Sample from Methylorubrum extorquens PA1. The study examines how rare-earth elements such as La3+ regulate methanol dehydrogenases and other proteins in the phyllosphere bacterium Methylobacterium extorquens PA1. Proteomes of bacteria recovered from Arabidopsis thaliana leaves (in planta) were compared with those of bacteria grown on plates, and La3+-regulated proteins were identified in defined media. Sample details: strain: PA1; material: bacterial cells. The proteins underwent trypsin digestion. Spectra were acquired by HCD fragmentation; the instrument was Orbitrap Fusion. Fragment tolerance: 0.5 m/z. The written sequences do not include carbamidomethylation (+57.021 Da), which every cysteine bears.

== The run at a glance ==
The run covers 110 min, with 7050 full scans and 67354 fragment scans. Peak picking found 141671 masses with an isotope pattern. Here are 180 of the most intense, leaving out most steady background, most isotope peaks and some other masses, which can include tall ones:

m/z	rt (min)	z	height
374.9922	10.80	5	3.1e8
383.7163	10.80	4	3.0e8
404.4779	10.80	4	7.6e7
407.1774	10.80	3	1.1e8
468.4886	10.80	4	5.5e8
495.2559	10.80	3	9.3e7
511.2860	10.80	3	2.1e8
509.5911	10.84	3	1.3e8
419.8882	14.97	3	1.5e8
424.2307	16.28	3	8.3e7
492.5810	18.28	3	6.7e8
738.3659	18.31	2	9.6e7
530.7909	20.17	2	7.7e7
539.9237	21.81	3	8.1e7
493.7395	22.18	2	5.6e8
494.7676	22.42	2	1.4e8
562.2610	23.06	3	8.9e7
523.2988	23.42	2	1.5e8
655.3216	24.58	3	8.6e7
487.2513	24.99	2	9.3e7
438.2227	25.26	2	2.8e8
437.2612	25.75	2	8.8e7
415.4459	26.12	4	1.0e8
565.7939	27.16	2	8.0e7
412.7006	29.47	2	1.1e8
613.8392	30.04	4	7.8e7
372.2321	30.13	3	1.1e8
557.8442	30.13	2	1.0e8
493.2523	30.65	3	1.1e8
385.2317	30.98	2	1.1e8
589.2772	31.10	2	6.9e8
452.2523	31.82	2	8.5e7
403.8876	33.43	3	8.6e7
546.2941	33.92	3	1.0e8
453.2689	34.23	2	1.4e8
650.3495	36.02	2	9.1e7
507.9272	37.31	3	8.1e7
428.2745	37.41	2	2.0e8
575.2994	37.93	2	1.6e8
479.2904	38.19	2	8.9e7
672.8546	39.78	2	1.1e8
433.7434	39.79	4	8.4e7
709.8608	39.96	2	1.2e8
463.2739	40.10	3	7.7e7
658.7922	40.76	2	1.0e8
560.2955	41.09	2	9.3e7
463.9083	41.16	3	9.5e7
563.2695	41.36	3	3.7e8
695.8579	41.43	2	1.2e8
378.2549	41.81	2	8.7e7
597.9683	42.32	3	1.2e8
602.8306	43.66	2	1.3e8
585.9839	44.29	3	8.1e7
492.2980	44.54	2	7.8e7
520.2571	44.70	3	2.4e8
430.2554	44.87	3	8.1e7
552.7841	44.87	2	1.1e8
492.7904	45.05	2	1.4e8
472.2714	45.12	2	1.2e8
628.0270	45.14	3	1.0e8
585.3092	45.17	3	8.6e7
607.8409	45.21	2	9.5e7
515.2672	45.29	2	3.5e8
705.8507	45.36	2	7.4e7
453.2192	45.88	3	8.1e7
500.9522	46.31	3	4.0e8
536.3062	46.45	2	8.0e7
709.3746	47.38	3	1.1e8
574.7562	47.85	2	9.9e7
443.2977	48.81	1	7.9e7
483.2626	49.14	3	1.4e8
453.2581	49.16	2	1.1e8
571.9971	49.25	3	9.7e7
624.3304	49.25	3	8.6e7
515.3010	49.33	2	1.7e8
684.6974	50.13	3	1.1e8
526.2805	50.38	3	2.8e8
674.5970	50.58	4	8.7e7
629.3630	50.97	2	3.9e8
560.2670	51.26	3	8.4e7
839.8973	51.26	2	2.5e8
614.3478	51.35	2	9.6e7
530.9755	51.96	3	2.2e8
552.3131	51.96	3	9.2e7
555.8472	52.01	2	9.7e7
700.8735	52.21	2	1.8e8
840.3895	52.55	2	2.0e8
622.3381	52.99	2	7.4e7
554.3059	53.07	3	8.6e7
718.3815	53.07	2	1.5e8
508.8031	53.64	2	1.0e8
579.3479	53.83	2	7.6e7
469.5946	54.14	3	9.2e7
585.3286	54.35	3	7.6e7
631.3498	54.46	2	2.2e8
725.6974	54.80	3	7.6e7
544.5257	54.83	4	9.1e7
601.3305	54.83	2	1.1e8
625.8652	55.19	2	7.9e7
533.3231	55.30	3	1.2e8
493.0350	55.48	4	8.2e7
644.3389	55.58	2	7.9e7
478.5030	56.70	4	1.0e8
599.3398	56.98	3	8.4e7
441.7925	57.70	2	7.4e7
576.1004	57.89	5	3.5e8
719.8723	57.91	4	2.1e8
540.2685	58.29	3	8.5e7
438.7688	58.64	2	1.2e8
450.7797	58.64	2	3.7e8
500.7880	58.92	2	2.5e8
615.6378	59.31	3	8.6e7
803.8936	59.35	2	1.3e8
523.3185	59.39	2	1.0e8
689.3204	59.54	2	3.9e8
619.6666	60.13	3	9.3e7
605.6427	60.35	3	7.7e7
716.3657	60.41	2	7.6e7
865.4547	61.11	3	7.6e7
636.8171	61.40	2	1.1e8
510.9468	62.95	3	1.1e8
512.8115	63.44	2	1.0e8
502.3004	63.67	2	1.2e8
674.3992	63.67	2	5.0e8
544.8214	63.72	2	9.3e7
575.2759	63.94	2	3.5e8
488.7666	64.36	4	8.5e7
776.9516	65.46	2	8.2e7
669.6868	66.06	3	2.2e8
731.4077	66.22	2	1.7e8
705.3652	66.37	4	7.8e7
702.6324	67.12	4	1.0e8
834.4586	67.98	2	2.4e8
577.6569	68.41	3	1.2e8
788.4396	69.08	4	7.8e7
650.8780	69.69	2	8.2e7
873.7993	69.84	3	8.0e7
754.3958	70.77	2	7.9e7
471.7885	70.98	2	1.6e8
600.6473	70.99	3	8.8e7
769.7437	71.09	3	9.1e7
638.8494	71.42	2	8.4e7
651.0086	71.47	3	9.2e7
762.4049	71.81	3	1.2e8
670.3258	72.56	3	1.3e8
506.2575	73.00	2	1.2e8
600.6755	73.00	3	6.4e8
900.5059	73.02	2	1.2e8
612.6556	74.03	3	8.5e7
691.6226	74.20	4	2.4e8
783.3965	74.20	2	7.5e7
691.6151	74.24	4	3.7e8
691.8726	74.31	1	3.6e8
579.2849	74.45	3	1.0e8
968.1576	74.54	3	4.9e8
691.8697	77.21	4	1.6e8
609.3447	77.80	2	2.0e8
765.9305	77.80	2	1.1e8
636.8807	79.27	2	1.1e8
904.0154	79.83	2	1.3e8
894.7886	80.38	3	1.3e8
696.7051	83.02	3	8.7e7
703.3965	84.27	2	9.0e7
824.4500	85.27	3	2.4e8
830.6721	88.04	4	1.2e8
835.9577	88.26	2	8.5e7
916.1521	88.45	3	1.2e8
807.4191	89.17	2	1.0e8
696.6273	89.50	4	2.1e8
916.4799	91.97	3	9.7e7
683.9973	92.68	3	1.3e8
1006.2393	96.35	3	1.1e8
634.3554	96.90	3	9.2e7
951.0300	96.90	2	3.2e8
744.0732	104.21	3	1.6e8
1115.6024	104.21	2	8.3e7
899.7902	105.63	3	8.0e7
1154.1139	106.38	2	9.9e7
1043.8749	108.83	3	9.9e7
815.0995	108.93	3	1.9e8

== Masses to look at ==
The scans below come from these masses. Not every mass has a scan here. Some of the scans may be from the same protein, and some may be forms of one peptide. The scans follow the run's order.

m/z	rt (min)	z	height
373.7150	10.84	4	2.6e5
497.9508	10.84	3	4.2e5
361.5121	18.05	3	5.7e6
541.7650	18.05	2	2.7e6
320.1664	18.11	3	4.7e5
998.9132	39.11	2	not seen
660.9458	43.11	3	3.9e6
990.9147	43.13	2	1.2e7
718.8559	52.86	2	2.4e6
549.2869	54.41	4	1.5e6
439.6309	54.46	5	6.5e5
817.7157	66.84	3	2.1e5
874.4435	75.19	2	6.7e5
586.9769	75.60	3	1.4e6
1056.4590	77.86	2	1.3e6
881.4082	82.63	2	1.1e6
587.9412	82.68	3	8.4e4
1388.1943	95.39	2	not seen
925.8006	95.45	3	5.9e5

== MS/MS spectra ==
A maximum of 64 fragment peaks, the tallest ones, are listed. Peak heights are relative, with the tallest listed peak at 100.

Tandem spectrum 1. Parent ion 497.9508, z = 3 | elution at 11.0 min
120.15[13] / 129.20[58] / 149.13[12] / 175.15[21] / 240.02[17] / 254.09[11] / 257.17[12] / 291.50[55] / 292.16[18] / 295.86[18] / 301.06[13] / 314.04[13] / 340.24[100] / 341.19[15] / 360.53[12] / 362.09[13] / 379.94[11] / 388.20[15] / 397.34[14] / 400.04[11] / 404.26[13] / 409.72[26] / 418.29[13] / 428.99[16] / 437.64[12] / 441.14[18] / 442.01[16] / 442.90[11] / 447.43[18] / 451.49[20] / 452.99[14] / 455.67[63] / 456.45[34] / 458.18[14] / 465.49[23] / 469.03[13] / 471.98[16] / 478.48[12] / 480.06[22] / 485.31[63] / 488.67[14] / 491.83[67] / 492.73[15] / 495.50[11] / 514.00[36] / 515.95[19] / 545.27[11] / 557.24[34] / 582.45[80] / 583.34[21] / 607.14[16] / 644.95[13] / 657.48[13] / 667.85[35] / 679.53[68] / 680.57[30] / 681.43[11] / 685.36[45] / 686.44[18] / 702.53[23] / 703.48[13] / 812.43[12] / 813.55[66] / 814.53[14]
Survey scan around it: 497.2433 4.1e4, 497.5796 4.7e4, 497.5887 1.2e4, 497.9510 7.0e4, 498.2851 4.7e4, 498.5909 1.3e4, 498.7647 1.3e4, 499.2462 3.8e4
Ions assigned: 175.15 (y1); 388.20 (y4); 485.31 (y5); 582.45 (y6); 679.53 (y7); 340.24 (y7^2); 404.26 (y8^2); 557.24 (b5); 685.36 (b6); 813.55 (b7); 455.67 (b8^2); 583.34 (y6+i); 680.57 (y7+i); 686.44 (b6+i); 814.53 (b7+i)
Putative peptide: ERLTGQKPPPAAAR - 99%
Protein: Cobaltochelatase subunit CobT (cobT, A0AAX3WCK7, Methylorubrum extorquens)

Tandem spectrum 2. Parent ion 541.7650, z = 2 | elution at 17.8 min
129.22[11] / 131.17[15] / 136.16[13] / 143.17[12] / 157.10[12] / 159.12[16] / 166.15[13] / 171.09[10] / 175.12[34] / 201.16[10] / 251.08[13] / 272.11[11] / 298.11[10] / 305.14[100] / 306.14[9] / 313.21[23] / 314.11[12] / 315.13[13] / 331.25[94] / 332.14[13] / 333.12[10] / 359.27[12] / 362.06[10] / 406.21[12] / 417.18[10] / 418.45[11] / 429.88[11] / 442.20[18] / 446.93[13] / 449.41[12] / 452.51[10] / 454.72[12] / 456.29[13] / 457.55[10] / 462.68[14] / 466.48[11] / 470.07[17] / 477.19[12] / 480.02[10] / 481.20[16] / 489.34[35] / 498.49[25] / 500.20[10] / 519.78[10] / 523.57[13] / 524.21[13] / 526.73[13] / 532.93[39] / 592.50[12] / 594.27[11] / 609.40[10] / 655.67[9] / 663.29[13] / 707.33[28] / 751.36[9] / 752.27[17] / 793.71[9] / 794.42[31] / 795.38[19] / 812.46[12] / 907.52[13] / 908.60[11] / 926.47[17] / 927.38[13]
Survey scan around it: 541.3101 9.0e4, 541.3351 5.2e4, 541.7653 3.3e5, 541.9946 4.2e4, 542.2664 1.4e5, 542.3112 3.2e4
Ions assigned: 175.12 (y1); 331.25 (y2); 609.40 (y4); 305.14 (y4^2); 406.21 (y6^2); 498.49 (y8^2); 159.12 (b2); 272.11 (b3); 359.27 (b4); 752.27 (b7); 157.10 (y1-H2O); 313.21 (y2-H2O); 794.42 (y6-NH3); 489.34 (y8-H2O^2); 456.29 (b5-H2O); 131.17 (a2); 532.93 (prec-H2O^2); 136.16 (imm. Y); 795.38 (y6-NH3+i)
Putative peptide: SAISDYDRR - 99%
Protein: 3',5'-cyclic-nucleotide phosphodiesterase (KEC54_04695, A0A1P8QJZ2, Methylorubrum extorquens)

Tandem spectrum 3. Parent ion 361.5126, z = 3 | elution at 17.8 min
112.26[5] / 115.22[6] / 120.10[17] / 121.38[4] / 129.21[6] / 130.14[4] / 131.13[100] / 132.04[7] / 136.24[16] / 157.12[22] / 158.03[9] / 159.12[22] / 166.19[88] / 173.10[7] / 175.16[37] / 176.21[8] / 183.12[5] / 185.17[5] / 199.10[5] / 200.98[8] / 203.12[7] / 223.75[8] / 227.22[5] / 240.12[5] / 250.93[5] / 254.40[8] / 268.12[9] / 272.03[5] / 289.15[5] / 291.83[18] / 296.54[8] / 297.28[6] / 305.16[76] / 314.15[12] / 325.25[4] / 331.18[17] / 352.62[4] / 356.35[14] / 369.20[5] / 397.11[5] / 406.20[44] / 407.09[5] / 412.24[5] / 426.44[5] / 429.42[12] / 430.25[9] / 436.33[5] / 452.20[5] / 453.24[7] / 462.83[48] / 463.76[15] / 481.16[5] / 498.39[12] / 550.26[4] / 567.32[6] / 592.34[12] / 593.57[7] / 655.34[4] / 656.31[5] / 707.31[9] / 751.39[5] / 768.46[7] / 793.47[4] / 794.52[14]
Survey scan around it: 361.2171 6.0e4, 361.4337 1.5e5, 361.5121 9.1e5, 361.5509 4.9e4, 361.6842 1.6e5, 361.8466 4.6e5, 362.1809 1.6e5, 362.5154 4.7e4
The same neutral mass as scan 2, at another charge and at about the same time. Shared peaks include that scan's b2, y1, y2, y4^2, y6^2 and y8^2.
Ions assigned: 175.16 (y1); 331.18 (y2); 166.19 (y2^2); 305.16 (y4^2); 406.20 (y6^2); 462.83 (y7^2); 498.39 (y8^2); 159.12 (b2); 157.12 (y1-H2O); 314.15 (y2-NH3); 592.34 (y4-NH3); 707.31 (y5-NH3); 131.13 (a2); 136.24 (imm. Y)
Putative peptide: SAISDYDRR - 99%
Protein: 3',5'-cyclic-nucleotide phosphodiesterase (KEC54_04695, A0A1P8QJZ2, Methylorubrum extorquens)

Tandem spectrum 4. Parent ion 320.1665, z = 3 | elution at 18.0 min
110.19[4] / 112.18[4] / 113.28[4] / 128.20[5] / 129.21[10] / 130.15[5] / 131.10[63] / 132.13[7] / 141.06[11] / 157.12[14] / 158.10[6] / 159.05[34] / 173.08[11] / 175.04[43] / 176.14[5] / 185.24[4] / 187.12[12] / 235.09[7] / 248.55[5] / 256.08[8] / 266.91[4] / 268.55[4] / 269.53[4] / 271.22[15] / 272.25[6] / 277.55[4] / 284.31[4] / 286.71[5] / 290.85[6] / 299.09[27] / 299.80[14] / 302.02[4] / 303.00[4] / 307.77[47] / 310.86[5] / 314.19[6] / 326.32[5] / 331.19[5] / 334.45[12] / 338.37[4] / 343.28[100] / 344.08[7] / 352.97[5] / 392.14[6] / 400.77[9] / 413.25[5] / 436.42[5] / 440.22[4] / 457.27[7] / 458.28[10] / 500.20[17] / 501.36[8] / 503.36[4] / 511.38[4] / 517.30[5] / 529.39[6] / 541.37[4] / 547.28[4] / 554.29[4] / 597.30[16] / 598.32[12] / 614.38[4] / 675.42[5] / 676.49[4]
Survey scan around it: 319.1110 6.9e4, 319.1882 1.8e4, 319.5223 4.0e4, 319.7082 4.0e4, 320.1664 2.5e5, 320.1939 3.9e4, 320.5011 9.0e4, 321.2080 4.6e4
Ions assigned: 175.04 (y1); 331.19 (y2); 517.30 (y3); 614.38 (y4); 307.77 (y4^2); 343.28 (y5^2); 400.77 (y6^2); 173.08 (b4^2); 157.12 (y1-H2O); 500.20 (y3-NH3); 597.30 (y4-NH3); 141.06 (b2-H2O); 256.08 (b3-H2O); 131.10 (a2)
Putative peptide: SADAPWRR - 99%
Protein: Cobaltochelatase subunit CobT (cobT, A0AAX3WCK7, Methylorubrum extorquens)

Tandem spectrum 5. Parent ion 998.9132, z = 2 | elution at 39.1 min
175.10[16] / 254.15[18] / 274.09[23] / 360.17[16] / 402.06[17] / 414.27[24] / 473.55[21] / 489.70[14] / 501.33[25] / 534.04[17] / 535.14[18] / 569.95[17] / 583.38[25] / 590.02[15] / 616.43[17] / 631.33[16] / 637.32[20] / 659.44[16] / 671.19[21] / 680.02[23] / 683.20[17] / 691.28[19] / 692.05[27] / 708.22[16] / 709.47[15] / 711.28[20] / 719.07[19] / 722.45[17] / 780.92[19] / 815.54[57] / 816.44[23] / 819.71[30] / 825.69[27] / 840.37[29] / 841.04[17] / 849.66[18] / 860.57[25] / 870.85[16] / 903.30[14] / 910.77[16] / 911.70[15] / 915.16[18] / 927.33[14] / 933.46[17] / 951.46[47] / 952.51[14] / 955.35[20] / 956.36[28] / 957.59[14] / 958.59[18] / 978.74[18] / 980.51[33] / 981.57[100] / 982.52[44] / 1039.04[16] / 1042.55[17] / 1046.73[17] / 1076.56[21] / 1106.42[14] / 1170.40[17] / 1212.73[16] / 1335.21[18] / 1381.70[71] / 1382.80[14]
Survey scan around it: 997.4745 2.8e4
Ions assigned: 175.10 (y1); 583.38 (y4); 840.37 (y7); 955.35 (y8); 1170.40 (y10); 1381.70 (y12); 274.09 (b2); 402.06 (b4); 501.33 (b5); 616.43 (b6); 1042.55 (b10); 637.32 (y5-NH3); 1382.80 (y12+i)
Putative peptide: LCAGVDPNSQDADACM(ox)TR - 99%
Protein: 3',5'-cyclic-nucleotide phosphodiesterase (KEC54_04695, A0A1P8QJZ2, Methylorubrum extorquens)

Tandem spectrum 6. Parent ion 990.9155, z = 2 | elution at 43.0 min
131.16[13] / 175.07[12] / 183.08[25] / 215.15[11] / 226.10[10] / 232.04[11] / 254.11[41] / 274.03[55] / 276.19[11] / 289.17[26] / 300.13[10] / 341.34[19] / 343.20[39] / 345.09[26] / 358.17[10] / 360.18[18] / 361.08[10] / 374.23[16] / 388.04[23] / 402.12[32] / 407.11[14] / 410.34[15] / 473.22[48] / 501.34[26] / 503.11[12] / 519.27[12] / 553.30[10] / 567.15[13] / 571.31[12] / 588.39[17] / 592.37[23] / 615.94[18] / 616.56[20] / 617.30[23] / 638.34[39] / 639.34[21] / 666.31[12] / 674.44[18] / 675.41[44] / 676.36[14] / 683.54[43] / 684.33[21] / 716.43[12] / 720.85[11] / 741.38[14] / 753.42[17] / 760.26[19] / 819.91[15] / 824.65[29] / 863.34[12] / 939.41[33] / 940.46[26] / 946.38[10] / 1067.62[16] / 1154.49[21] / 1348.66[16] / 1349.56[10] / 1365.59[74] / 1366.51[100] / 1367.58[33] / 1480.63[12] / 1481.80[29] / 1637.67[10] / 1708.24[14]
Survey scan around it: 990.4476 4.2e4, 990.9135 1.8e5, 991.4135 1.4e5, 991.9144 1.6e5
Relative to scan 5, this peptide measures about 16.00 Da lighter. Recurring here: that scan's b2, b4, b5, b6 and y1. Shifted by that mass: scan 5's y4 to 567.15, y8 to 939.41, y10 to 1154.49, y12 to 1365.59.
Ions assigned: 175.07 (y1); 276.19 (y2); 407.11 (y3); 567.15 (y4); 638.34 (y5); 753.42 (y6); 939.41 (y8); 1067.62 (y9); 1154.49 (y10); 1365.59 (y12); 683.54 (y12^2); 1480.63 (y13); 274.03 (b2); 345.09 (b3); 402.12 (b4); 501.34 (b5); 616.56 (b6); 1348.66 (y12-NH3); 374.23 (a4); 473.22 (a5); 588.39 (a6); 639.34 (y5+i); 1349.56 (y12-NH3+i)
Putative peptide: LCAGVDPNSQDADACMTR - 99%
Protein: 3',5'-cyclic-nucleotide phosphodiesterase (KEC54_04695, A0A1P8QJZ2, Methylorubrum extorquens)

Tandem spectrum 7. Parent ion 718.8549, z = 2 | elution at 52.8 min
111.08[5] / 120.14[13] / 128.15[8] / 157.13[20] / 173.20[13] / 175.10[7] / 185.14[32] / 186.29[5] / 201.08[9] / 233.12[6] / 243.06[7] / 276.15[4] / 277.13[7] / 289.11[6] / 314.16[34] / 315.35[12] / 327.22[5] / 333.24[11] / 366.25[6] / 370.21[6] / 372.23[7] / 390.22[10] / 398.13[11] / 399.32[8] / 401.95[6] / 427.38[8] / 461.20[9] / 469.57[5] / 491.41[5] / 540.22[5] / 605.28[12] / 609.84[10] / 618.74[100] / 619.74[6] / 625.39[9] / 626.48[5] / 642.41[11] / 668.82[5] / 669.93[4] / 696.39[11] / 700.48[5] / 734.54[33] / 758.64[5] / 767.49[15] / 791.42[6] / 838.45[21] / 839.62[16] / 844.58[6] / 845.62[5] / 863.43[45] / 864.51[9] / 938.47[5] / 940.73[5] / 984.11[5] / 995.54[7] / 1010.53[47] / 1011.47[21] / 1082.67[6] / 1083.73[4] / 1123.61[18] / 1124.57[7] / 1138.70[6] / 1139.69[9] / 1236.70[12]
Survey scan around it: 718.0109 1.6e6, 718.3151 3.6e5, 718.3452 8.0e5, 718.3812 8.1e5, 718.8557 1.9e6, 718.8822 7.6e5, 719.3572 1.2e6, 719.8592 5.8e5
Ions assigned: 175.10 (y1); 333.24 (y3); 390.22 (y4); 491.41 (y5); 605.28 (y6); 734.54 (y7); 863.43 (y8); 1010.53 (y9); 1123.61 (y10); 185.14 (b2); 314.16 (b3); 427.38 (b4); 372.23 (y4-H2O); 157.13 (a2 or y1-H2O); 120.14 (imm. F); 864.51 (y8+i); 1011.47 (y9+i); 1124.57 (y10+i)
Putative peptide: LAELFEENTGASR - 99%
Protein: Cobaltochelatase subunit CobT (cobT, A0AAX3WCK7, Methylorubrum extorquens)

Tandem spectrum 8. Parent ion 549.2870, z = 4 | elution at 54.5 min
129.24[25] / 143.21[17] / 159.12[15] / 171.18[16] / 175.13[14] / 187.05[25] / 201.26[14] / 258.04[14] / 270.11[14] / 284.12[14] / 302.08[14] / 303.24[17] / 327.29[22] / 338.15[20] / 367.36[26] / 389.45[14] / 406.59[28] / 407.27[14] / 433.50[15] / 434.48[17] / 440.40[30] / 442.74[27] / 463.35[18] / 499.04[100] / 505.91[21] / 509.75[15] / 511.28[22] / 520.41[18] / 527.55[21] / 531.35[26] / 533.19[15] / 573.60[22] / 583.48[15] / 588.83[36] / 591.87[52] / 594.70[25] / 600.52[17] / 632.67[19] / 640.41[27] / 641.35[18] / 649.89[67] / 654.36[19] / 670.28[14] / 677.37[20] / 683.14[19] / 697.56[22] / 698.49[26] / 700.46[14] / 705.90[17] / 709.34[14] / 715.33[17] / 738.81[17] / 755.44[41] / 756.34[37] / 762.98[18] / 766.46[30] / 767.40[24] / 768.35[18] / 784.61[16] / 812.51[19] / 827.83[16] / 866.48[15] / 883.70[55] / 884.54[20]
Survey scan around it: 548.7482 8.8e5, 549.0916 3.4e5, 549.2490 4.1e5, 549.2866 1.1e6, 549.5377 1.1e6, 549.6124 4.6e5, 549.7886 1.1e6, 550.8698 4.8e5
Ions assigned: 175.13 (y1); 303.24 (y2); 440.40 (y3); 511.28 (y4); 697.56 (y5); 812.51 (y6); 499.04 (y8^2); 591.87 (y10^2); 705.90 (y12^2); 762.98 (y13^2); 187.05 (b2); 784.61 (b7); 766.46 (b7-H2O); 670.28 (b6 or y17^3)
Putative peptide: EGLLKENIDGEALDWAHKR - 99%
Protein: Cobaltochelatase subunit CobT (cobT, A0AAX3WCK7, Methylorubrum extorquens)

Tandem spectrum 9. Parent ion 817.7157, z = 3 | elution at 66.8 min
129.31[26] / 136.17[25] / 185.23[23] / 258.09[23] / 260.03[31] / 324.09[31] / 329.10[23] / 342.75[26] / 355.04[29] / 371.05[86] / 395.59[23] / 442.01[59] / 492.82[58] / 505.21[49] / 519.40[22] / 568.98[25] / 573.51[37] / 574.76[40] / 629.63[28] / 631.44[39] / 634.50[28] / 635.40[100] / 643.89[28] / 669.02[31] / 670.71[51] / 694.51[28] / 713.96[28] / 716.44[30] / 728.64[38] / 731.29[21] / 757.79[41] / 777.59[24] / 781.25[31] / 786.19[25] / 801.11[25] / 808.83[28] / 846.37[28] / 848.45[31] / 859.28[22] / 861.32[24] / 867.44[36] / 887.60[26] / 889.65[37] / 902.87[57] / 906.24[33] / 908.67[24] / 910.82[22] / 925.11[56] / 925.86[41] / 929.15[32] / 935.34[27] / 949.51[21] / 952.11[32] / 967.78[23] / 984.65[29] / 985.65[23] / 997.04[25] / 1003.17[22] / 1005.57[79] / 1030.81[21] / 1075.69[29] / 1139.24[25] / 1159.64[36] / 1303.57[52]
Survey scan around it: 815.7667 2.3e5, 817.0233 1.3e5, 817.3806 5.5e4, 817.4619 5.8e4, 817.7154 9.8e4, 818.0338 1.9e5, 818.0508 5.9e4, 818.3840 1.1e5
Ions assigned: none made
Putative peptide: no reliable match

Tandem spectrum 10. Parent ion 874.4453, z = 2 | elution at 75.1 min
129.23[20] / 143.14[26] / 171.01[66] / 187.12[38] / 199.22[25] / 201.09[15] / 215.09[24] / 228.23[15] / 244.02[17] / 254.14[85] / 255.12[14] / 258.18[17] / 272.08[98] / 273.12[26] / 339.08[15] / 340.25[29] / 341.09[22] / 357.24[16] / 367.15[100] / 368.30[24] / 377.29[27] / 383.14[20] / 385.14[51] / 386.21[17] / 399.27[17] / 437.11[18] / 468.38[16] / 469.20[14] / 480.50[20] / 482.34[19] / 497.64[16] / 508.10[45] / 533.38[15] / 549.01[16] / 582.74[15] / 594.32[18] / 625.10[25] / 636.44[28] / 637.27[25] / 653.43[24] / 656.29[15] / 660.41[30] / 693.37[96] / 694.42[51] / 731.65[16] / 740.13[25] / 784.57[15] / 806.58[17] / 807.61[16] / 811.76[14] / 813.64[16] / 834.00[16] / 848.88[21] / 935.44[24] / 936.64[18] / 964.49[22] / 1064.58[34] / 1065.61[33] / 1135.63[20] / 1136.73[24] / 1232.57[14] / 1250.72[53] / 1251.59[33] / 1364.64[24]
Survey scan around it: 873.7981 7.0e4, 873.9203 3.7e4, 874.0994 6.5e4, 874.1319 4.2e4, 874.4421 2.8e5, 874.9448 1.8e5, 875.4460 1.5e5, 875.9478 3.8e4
Ions assigned: 377.29 (y3); 508.10 (y4); 636.44 (y6); 693.37 (y7); 806.58 (y8); 935.44 (y9); 468.38 (y9^2); 1064.58 (y10); 1135.63 (y11); 1250.72 (y12); 171.01 (b2); 272.08 (b3); 385.14 (b4); 813.64 (b8); 129.23 (y1-H2O); 258.18 (y2-H2O); 1232.57 (y12-H2O); 254.14 (b3-H2O); 367.15 (b4-H2O); 480.50 (b5-H2O); 143.14 (a2); 244.02 (a3); 357.24 (a4); 656.29 (a7); 368.30 (b4-H2O+i); 386.21 (b4+i); 694.42 (y7+i); 1251.59 (y12+i)
Putative peptide: AVTIIDAEELGGAMTEK - 99%
Protein: Cobaltochelatase subunit CobT (cobT, A0AAX3WCK7, Methylorubrum extorquens)

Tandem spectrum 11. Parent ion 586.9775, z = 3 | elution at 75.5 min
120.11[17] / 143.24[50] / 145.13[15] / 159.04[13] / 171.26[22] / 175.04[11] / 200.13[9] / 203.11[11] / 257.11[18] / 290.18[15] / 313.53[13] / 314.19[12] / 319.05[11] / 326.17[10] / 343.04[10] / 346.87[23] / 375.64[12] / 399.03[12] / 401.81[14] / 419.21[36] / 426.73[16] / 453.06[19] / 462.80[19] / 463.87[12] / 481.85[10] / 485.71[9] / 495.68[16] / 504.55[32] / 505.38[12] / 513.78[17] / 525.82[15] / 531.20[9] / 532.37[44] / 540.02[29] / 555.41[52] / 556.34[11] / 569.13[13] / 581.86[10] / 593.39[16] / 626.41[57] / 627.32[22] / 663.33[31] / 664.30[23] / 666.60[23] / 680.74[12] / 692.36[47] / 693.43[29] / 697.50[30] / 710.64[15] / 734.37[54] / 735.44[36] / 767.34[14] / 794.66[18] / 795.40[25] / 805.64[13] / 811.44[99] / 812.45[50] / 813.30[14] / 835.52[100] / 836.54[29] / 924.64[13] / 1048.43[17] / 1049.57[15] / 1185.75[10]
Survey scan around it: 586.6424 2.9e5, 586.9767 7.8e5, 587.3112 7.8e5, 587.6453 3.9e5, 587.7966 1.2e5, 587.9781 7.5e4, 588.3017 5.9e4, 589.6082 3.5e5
Ions assigned: 175.04 (y1); 290.18 (y2); 419.21 (y3); 532.37 (y4); 663.33 (y5); 734.37 (y6); 835.52 (y7); 200.13 (b3^2); 555.41 (b5); 626.41 (b6); 697.50 (b7); 811.44 (b8); 924.64 (b9); 462.80 (b9^2); 504.55 (b10-H2O^2); 540.02 (b11-H2O^2); 556.34 (b5+i); 627.32 (b6+i); 812.45 (b8+i); 836.54 (y7+i)
Putative peptide: RLEGVAANITAMLEDR - 99%
Protein: Cobaltochelatase subunit CobT (cobT, A0AAX3WCK7, Methylorubrum extorquens)

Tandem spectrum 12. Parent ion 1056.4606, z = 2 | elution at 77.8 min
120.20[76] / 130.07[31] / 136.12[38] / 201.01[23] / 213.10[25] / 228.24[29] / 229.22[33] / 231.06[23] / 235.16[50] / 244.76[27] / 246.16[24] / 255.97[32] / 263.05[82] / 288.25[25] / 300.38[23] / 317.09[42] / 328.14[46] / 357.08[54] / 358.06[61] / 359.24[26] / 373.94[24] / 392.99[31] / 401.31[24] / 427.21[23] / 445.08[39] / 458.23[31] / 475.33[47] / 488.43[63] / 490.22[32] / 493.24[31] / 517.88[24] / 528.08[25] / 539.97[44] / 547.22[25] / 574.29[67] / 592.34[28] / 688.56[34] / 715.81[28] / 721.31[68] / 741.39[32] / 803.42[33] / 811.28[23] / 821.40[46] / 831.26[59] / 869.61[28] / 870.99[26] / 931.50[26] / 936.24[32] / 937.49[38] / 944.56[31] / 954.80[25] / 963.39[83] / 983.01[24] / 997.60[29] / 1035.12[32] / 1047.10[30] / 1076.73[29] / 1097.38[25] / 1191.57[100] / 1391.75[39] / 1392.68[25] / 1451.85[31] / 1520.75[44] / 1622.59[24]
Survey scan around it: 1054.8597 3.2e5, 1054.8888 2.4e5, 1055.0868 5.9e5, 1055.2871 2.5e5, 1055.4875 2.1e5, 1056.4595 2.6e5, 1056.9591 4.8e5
Ions assigned: 246.16 (y2); 488.43 (y4); 688.56 (y6); 803.42 (y7); 963.39 (y8); 1076.73 (y9); 1191.57 (y10); 1391.75 (y12); 1520.75 (y13); 983.01 (y17^2); 263.05 (b2); 493.24 (b4); 592.34 (b5); 721.31 (b6); 228.24 (y2-H2O); 475.33 (b4-H2O); 574.29 (b5-H2O); 235.16 (a2); 1047.10 (prec-H2O^2); 1392.68 (y12+i)
Putative peptide: FDETVEAEDLCDAEELAR - 99%
Protein: Cobaltochelatase subunit CobT (cobT, A0AAX3WCK7, Methylorubrum extorquens)

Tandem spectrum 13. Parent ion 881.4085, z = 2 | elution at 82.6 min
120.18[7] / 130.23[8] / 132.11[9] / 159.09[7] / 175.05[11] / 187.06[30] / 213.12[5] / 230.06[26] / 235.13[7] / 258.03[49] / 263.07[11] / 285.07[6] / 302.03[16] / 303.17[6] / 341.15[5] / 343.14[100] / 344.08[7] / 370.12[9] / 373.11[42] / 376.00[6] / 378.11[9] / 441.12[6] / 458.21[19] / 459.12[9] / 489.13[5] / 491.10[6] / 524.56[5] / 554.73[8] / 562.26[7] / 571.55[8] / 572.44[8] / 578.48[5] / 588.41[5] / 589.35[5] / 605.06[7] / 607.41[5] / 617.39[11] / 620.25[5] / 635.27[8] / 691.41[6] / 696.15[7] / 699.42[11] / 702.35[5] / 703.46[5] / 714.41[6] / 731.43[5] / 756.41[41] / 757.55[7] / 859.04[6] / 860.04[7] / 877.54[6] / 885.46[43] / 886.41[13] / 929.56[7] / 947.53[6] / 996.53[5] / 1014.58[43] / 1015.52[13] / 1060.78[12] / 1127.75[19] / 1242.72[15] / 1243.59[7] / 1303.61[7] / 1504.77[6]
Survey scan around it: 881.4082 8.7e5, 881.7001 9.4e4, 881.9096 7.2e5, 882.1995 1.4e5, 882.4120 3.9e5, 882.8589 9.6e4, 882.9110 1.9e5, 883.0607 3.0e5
Ions assigned: 175.05 (y1); 343.14 (y3); 458.21 (y4); 571.55 (y5); 699.42 (y6); 756.41 (y7); 885.46 (y8); 1014.58 (y9); 1127.75 (y10); 1242.72 (y11); 1504.77 (y13); 258.03 (b2); 373.11 (b3); 635.27 (b5); 877.54 (b7); 441.12 (y4-NH3); 996.53 (y9-H2O); 617.39 (b5-H2O); 230.06 (a2); 607.41 (a5); 120.18 (imm. F); 159.09 (imm. W); 757.55 (y7+i); 886.41 (y8+i); 1015.52 (y9+i); 1243.59 (y11+i)
Putative peptide: AWDFDLEEGQLDPAR - 99%
Protein: Cobaltochelatase subunit CobT (cobT, A0AAX3WCK7, Methylorubrum extorquens)

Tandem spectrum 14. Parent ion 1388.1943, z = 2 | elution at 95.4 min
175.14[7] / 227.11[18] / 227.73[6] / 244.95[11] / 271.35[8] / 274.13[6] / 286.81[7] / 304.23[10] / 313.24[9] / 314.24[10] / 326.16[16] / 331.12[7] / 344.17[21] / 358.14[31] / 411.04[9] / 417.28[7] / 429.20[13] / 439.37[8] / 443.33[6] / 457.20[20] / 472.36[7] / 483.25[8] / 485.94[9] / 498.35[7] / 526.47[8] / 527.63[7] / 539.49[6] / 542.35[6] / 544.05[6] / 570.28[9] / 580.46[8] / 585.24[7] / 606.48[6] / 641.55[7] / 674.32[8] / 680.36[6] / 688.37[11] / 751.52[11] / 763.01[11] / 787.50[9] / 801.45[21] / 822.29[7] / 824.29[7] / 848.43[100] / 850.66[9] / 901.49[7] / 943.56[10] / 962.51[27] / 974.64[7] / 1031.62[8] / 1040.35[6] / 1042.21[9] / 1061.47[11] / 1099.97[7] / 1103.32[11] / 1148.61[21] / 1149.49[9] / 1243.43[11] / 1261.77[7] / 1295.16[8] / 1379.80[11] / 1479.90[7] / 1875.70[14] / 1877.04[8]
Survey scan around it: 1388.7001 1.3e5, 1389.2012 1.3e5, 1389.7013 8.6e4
Ions assigned: 175.14 (y1); 304.23 (y2); 417.28 (y3); 580.46 (y4); 751.52 (y6); 848.43 (y7); 962.51 (y8); 1061.47 (y9); 1148.61 (y10); 1261.77 (y11); 1875.70 (y17); 227.11 (b2); 358.14 (b3); 457.20 (b4); 570.28 (b5); 439.37 (b4-H2O); 429.20 (a4); 542.35 (a5); 801.45 (a8); 1149.49 (y10+i)
Putative peptide: ILMVISDGAPVDDSTLSVNPGNYLER - 99%
Protein: Cobaltochelatase subunit CobT (cobT, A0AAX3WCK7, Methylorubrum extorquens)

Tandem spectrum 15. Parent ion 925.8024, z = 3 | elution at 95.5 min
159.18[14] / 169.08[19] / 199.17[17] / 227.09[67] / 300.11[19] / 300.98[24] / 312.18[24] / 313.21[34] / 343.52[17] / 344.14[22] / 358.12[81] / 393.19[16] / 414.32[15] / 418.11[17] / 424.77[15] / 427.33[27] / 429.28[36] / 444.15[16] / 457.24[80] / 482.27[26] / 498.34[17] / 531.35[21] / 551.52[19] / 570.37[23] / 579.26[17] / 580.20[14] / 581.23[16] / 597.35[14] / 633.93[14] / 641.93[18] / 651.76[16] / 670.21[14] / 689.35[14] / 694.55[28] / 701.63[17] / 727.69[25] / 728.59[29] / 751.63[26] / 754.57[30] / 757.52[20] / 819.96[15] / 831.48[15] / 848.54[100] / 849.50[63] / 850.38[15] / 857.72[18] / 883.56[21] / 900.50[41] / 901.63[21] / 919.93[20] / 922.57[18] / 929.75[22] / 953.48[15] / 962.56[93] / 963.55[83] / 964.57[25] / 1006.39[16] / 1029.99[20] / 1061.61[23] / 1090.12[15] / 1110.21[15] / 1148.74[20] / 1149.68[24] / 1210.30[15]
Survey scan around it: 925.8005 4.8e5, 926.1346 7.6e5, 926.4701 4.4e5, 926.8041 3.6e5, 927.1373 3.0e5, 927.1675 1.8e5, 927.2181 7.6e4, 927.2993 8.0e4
Same neutral mass as scan 14, in a different charge state and at about the same time. Shared peaks include that scan's b3, b4, b5, y6, y7, y8, y9 and y10.
Ions assigned: 694.55 (y5); 751.63 (y6); 848.54 (y7); 424.77 (y7^2); 962.56 (y8); 1061.61 (y9); 531.35 (y9^2); 1148.74 (y10); 227.09 (b2); 358.12 (b3); 457.24 (b4); 570.37 (b5); 900.50 (b9); 754.57 (b7-H2O); 199.17 (a2); 429.28 (a4); 831.48 (y7-NH3 or y15-H2O^2); 919.93 (prec-H2O^3); 849.50 (y7+i); 901.63 (b9+i)
Putative peptide: ILMVISDGAPVDDSTLSVNPGNYLER - 90%
Protein: Cobaltochelatase subunit CobT (cobT, A0AAX3WCK7, Methylorubrum extorquens)

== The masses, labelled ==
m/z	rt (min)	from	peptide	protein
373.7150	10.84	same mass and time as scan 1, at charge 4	ERLTGQKPPPAAAR	cobT
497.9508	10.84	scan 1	ERLTGQKPPPAAAR	cobT
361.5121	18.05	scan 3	SAISDYDRR	3',5'-cyclic-nucleotide phosphodiesterase (A0A1P8QJZ2)
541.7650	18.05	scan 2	SAISDYDRR	3',5'-cyclic-nucleotide phosphodiesterase (A0A1P8QJZ2)
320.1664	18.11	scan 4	SADAPWRR	cobT
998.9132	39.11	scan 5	LCAGVDPNSQDADACM(ox)TR	3',5'-cyclic-nucleotide phosphodiesterase (A0A1P8QJZ2)
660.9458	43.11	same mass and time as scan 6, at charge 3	LCAGVDPNSQDADACMTR	3',5'-cyclic-nucleotide phosphodiesterase (A0A1P8QJZ2)
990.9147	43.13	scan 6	LCAGVDPNSQDADACMTR	3',5'-cyclic-nucleotide phosphodiesterase (A0A1P8QJZ2)
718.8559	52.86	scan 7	LAELFEENTGASR	cobT
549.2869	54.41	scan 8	EGLLKENIDGEALDWAHKR	cobT
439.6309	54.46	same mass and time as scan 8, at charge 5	EGLLKENIDGEALDWAHKR	cobT
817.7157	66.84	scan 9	no label	-
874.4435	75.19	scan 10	AVTIIDAEELGGAMTEK	cobT
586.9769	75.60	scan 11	RLEGVAANITAMLEDR	cobT
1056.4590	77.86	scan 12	FDETVEAEDLCDAEELAR	cobT
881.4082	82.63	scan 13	AWDFDLEEGQLDPAR	cobT
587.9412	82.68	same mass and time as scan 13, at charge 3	AWDFDLEEGQLDPAR	cobT
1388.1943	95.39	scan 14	ILMVISDGAPVDDSTLSVNPGNYLER	cobT
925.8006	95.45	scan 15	ILMVISDGAPVDDSTLSVNPGNYLER	cobT

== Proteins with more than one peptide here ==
- Scans 1, 4, 7, 8, 10, 11, 12, 13, 14 and 15: 9 peptides of Cobaltochelatase subunit CobT (cobT, A0AAX3WCK7, Methylorubrum extorquens). These scans cover residues 118-133, 161-174, 322-339, 373-387, 491-498, 509-527, 537-562 and 595-624 of its 635 residues.
- Scans 2, 3, 5 and 6: 2 peptides of 3',5'-cyclic-nucleotide phosphodiesterase (KEC54_04695, A0A1P8QJZ2, Methylorubrum extorquens). These scans cover residues 55-72 and 83-91 of its 102 residues.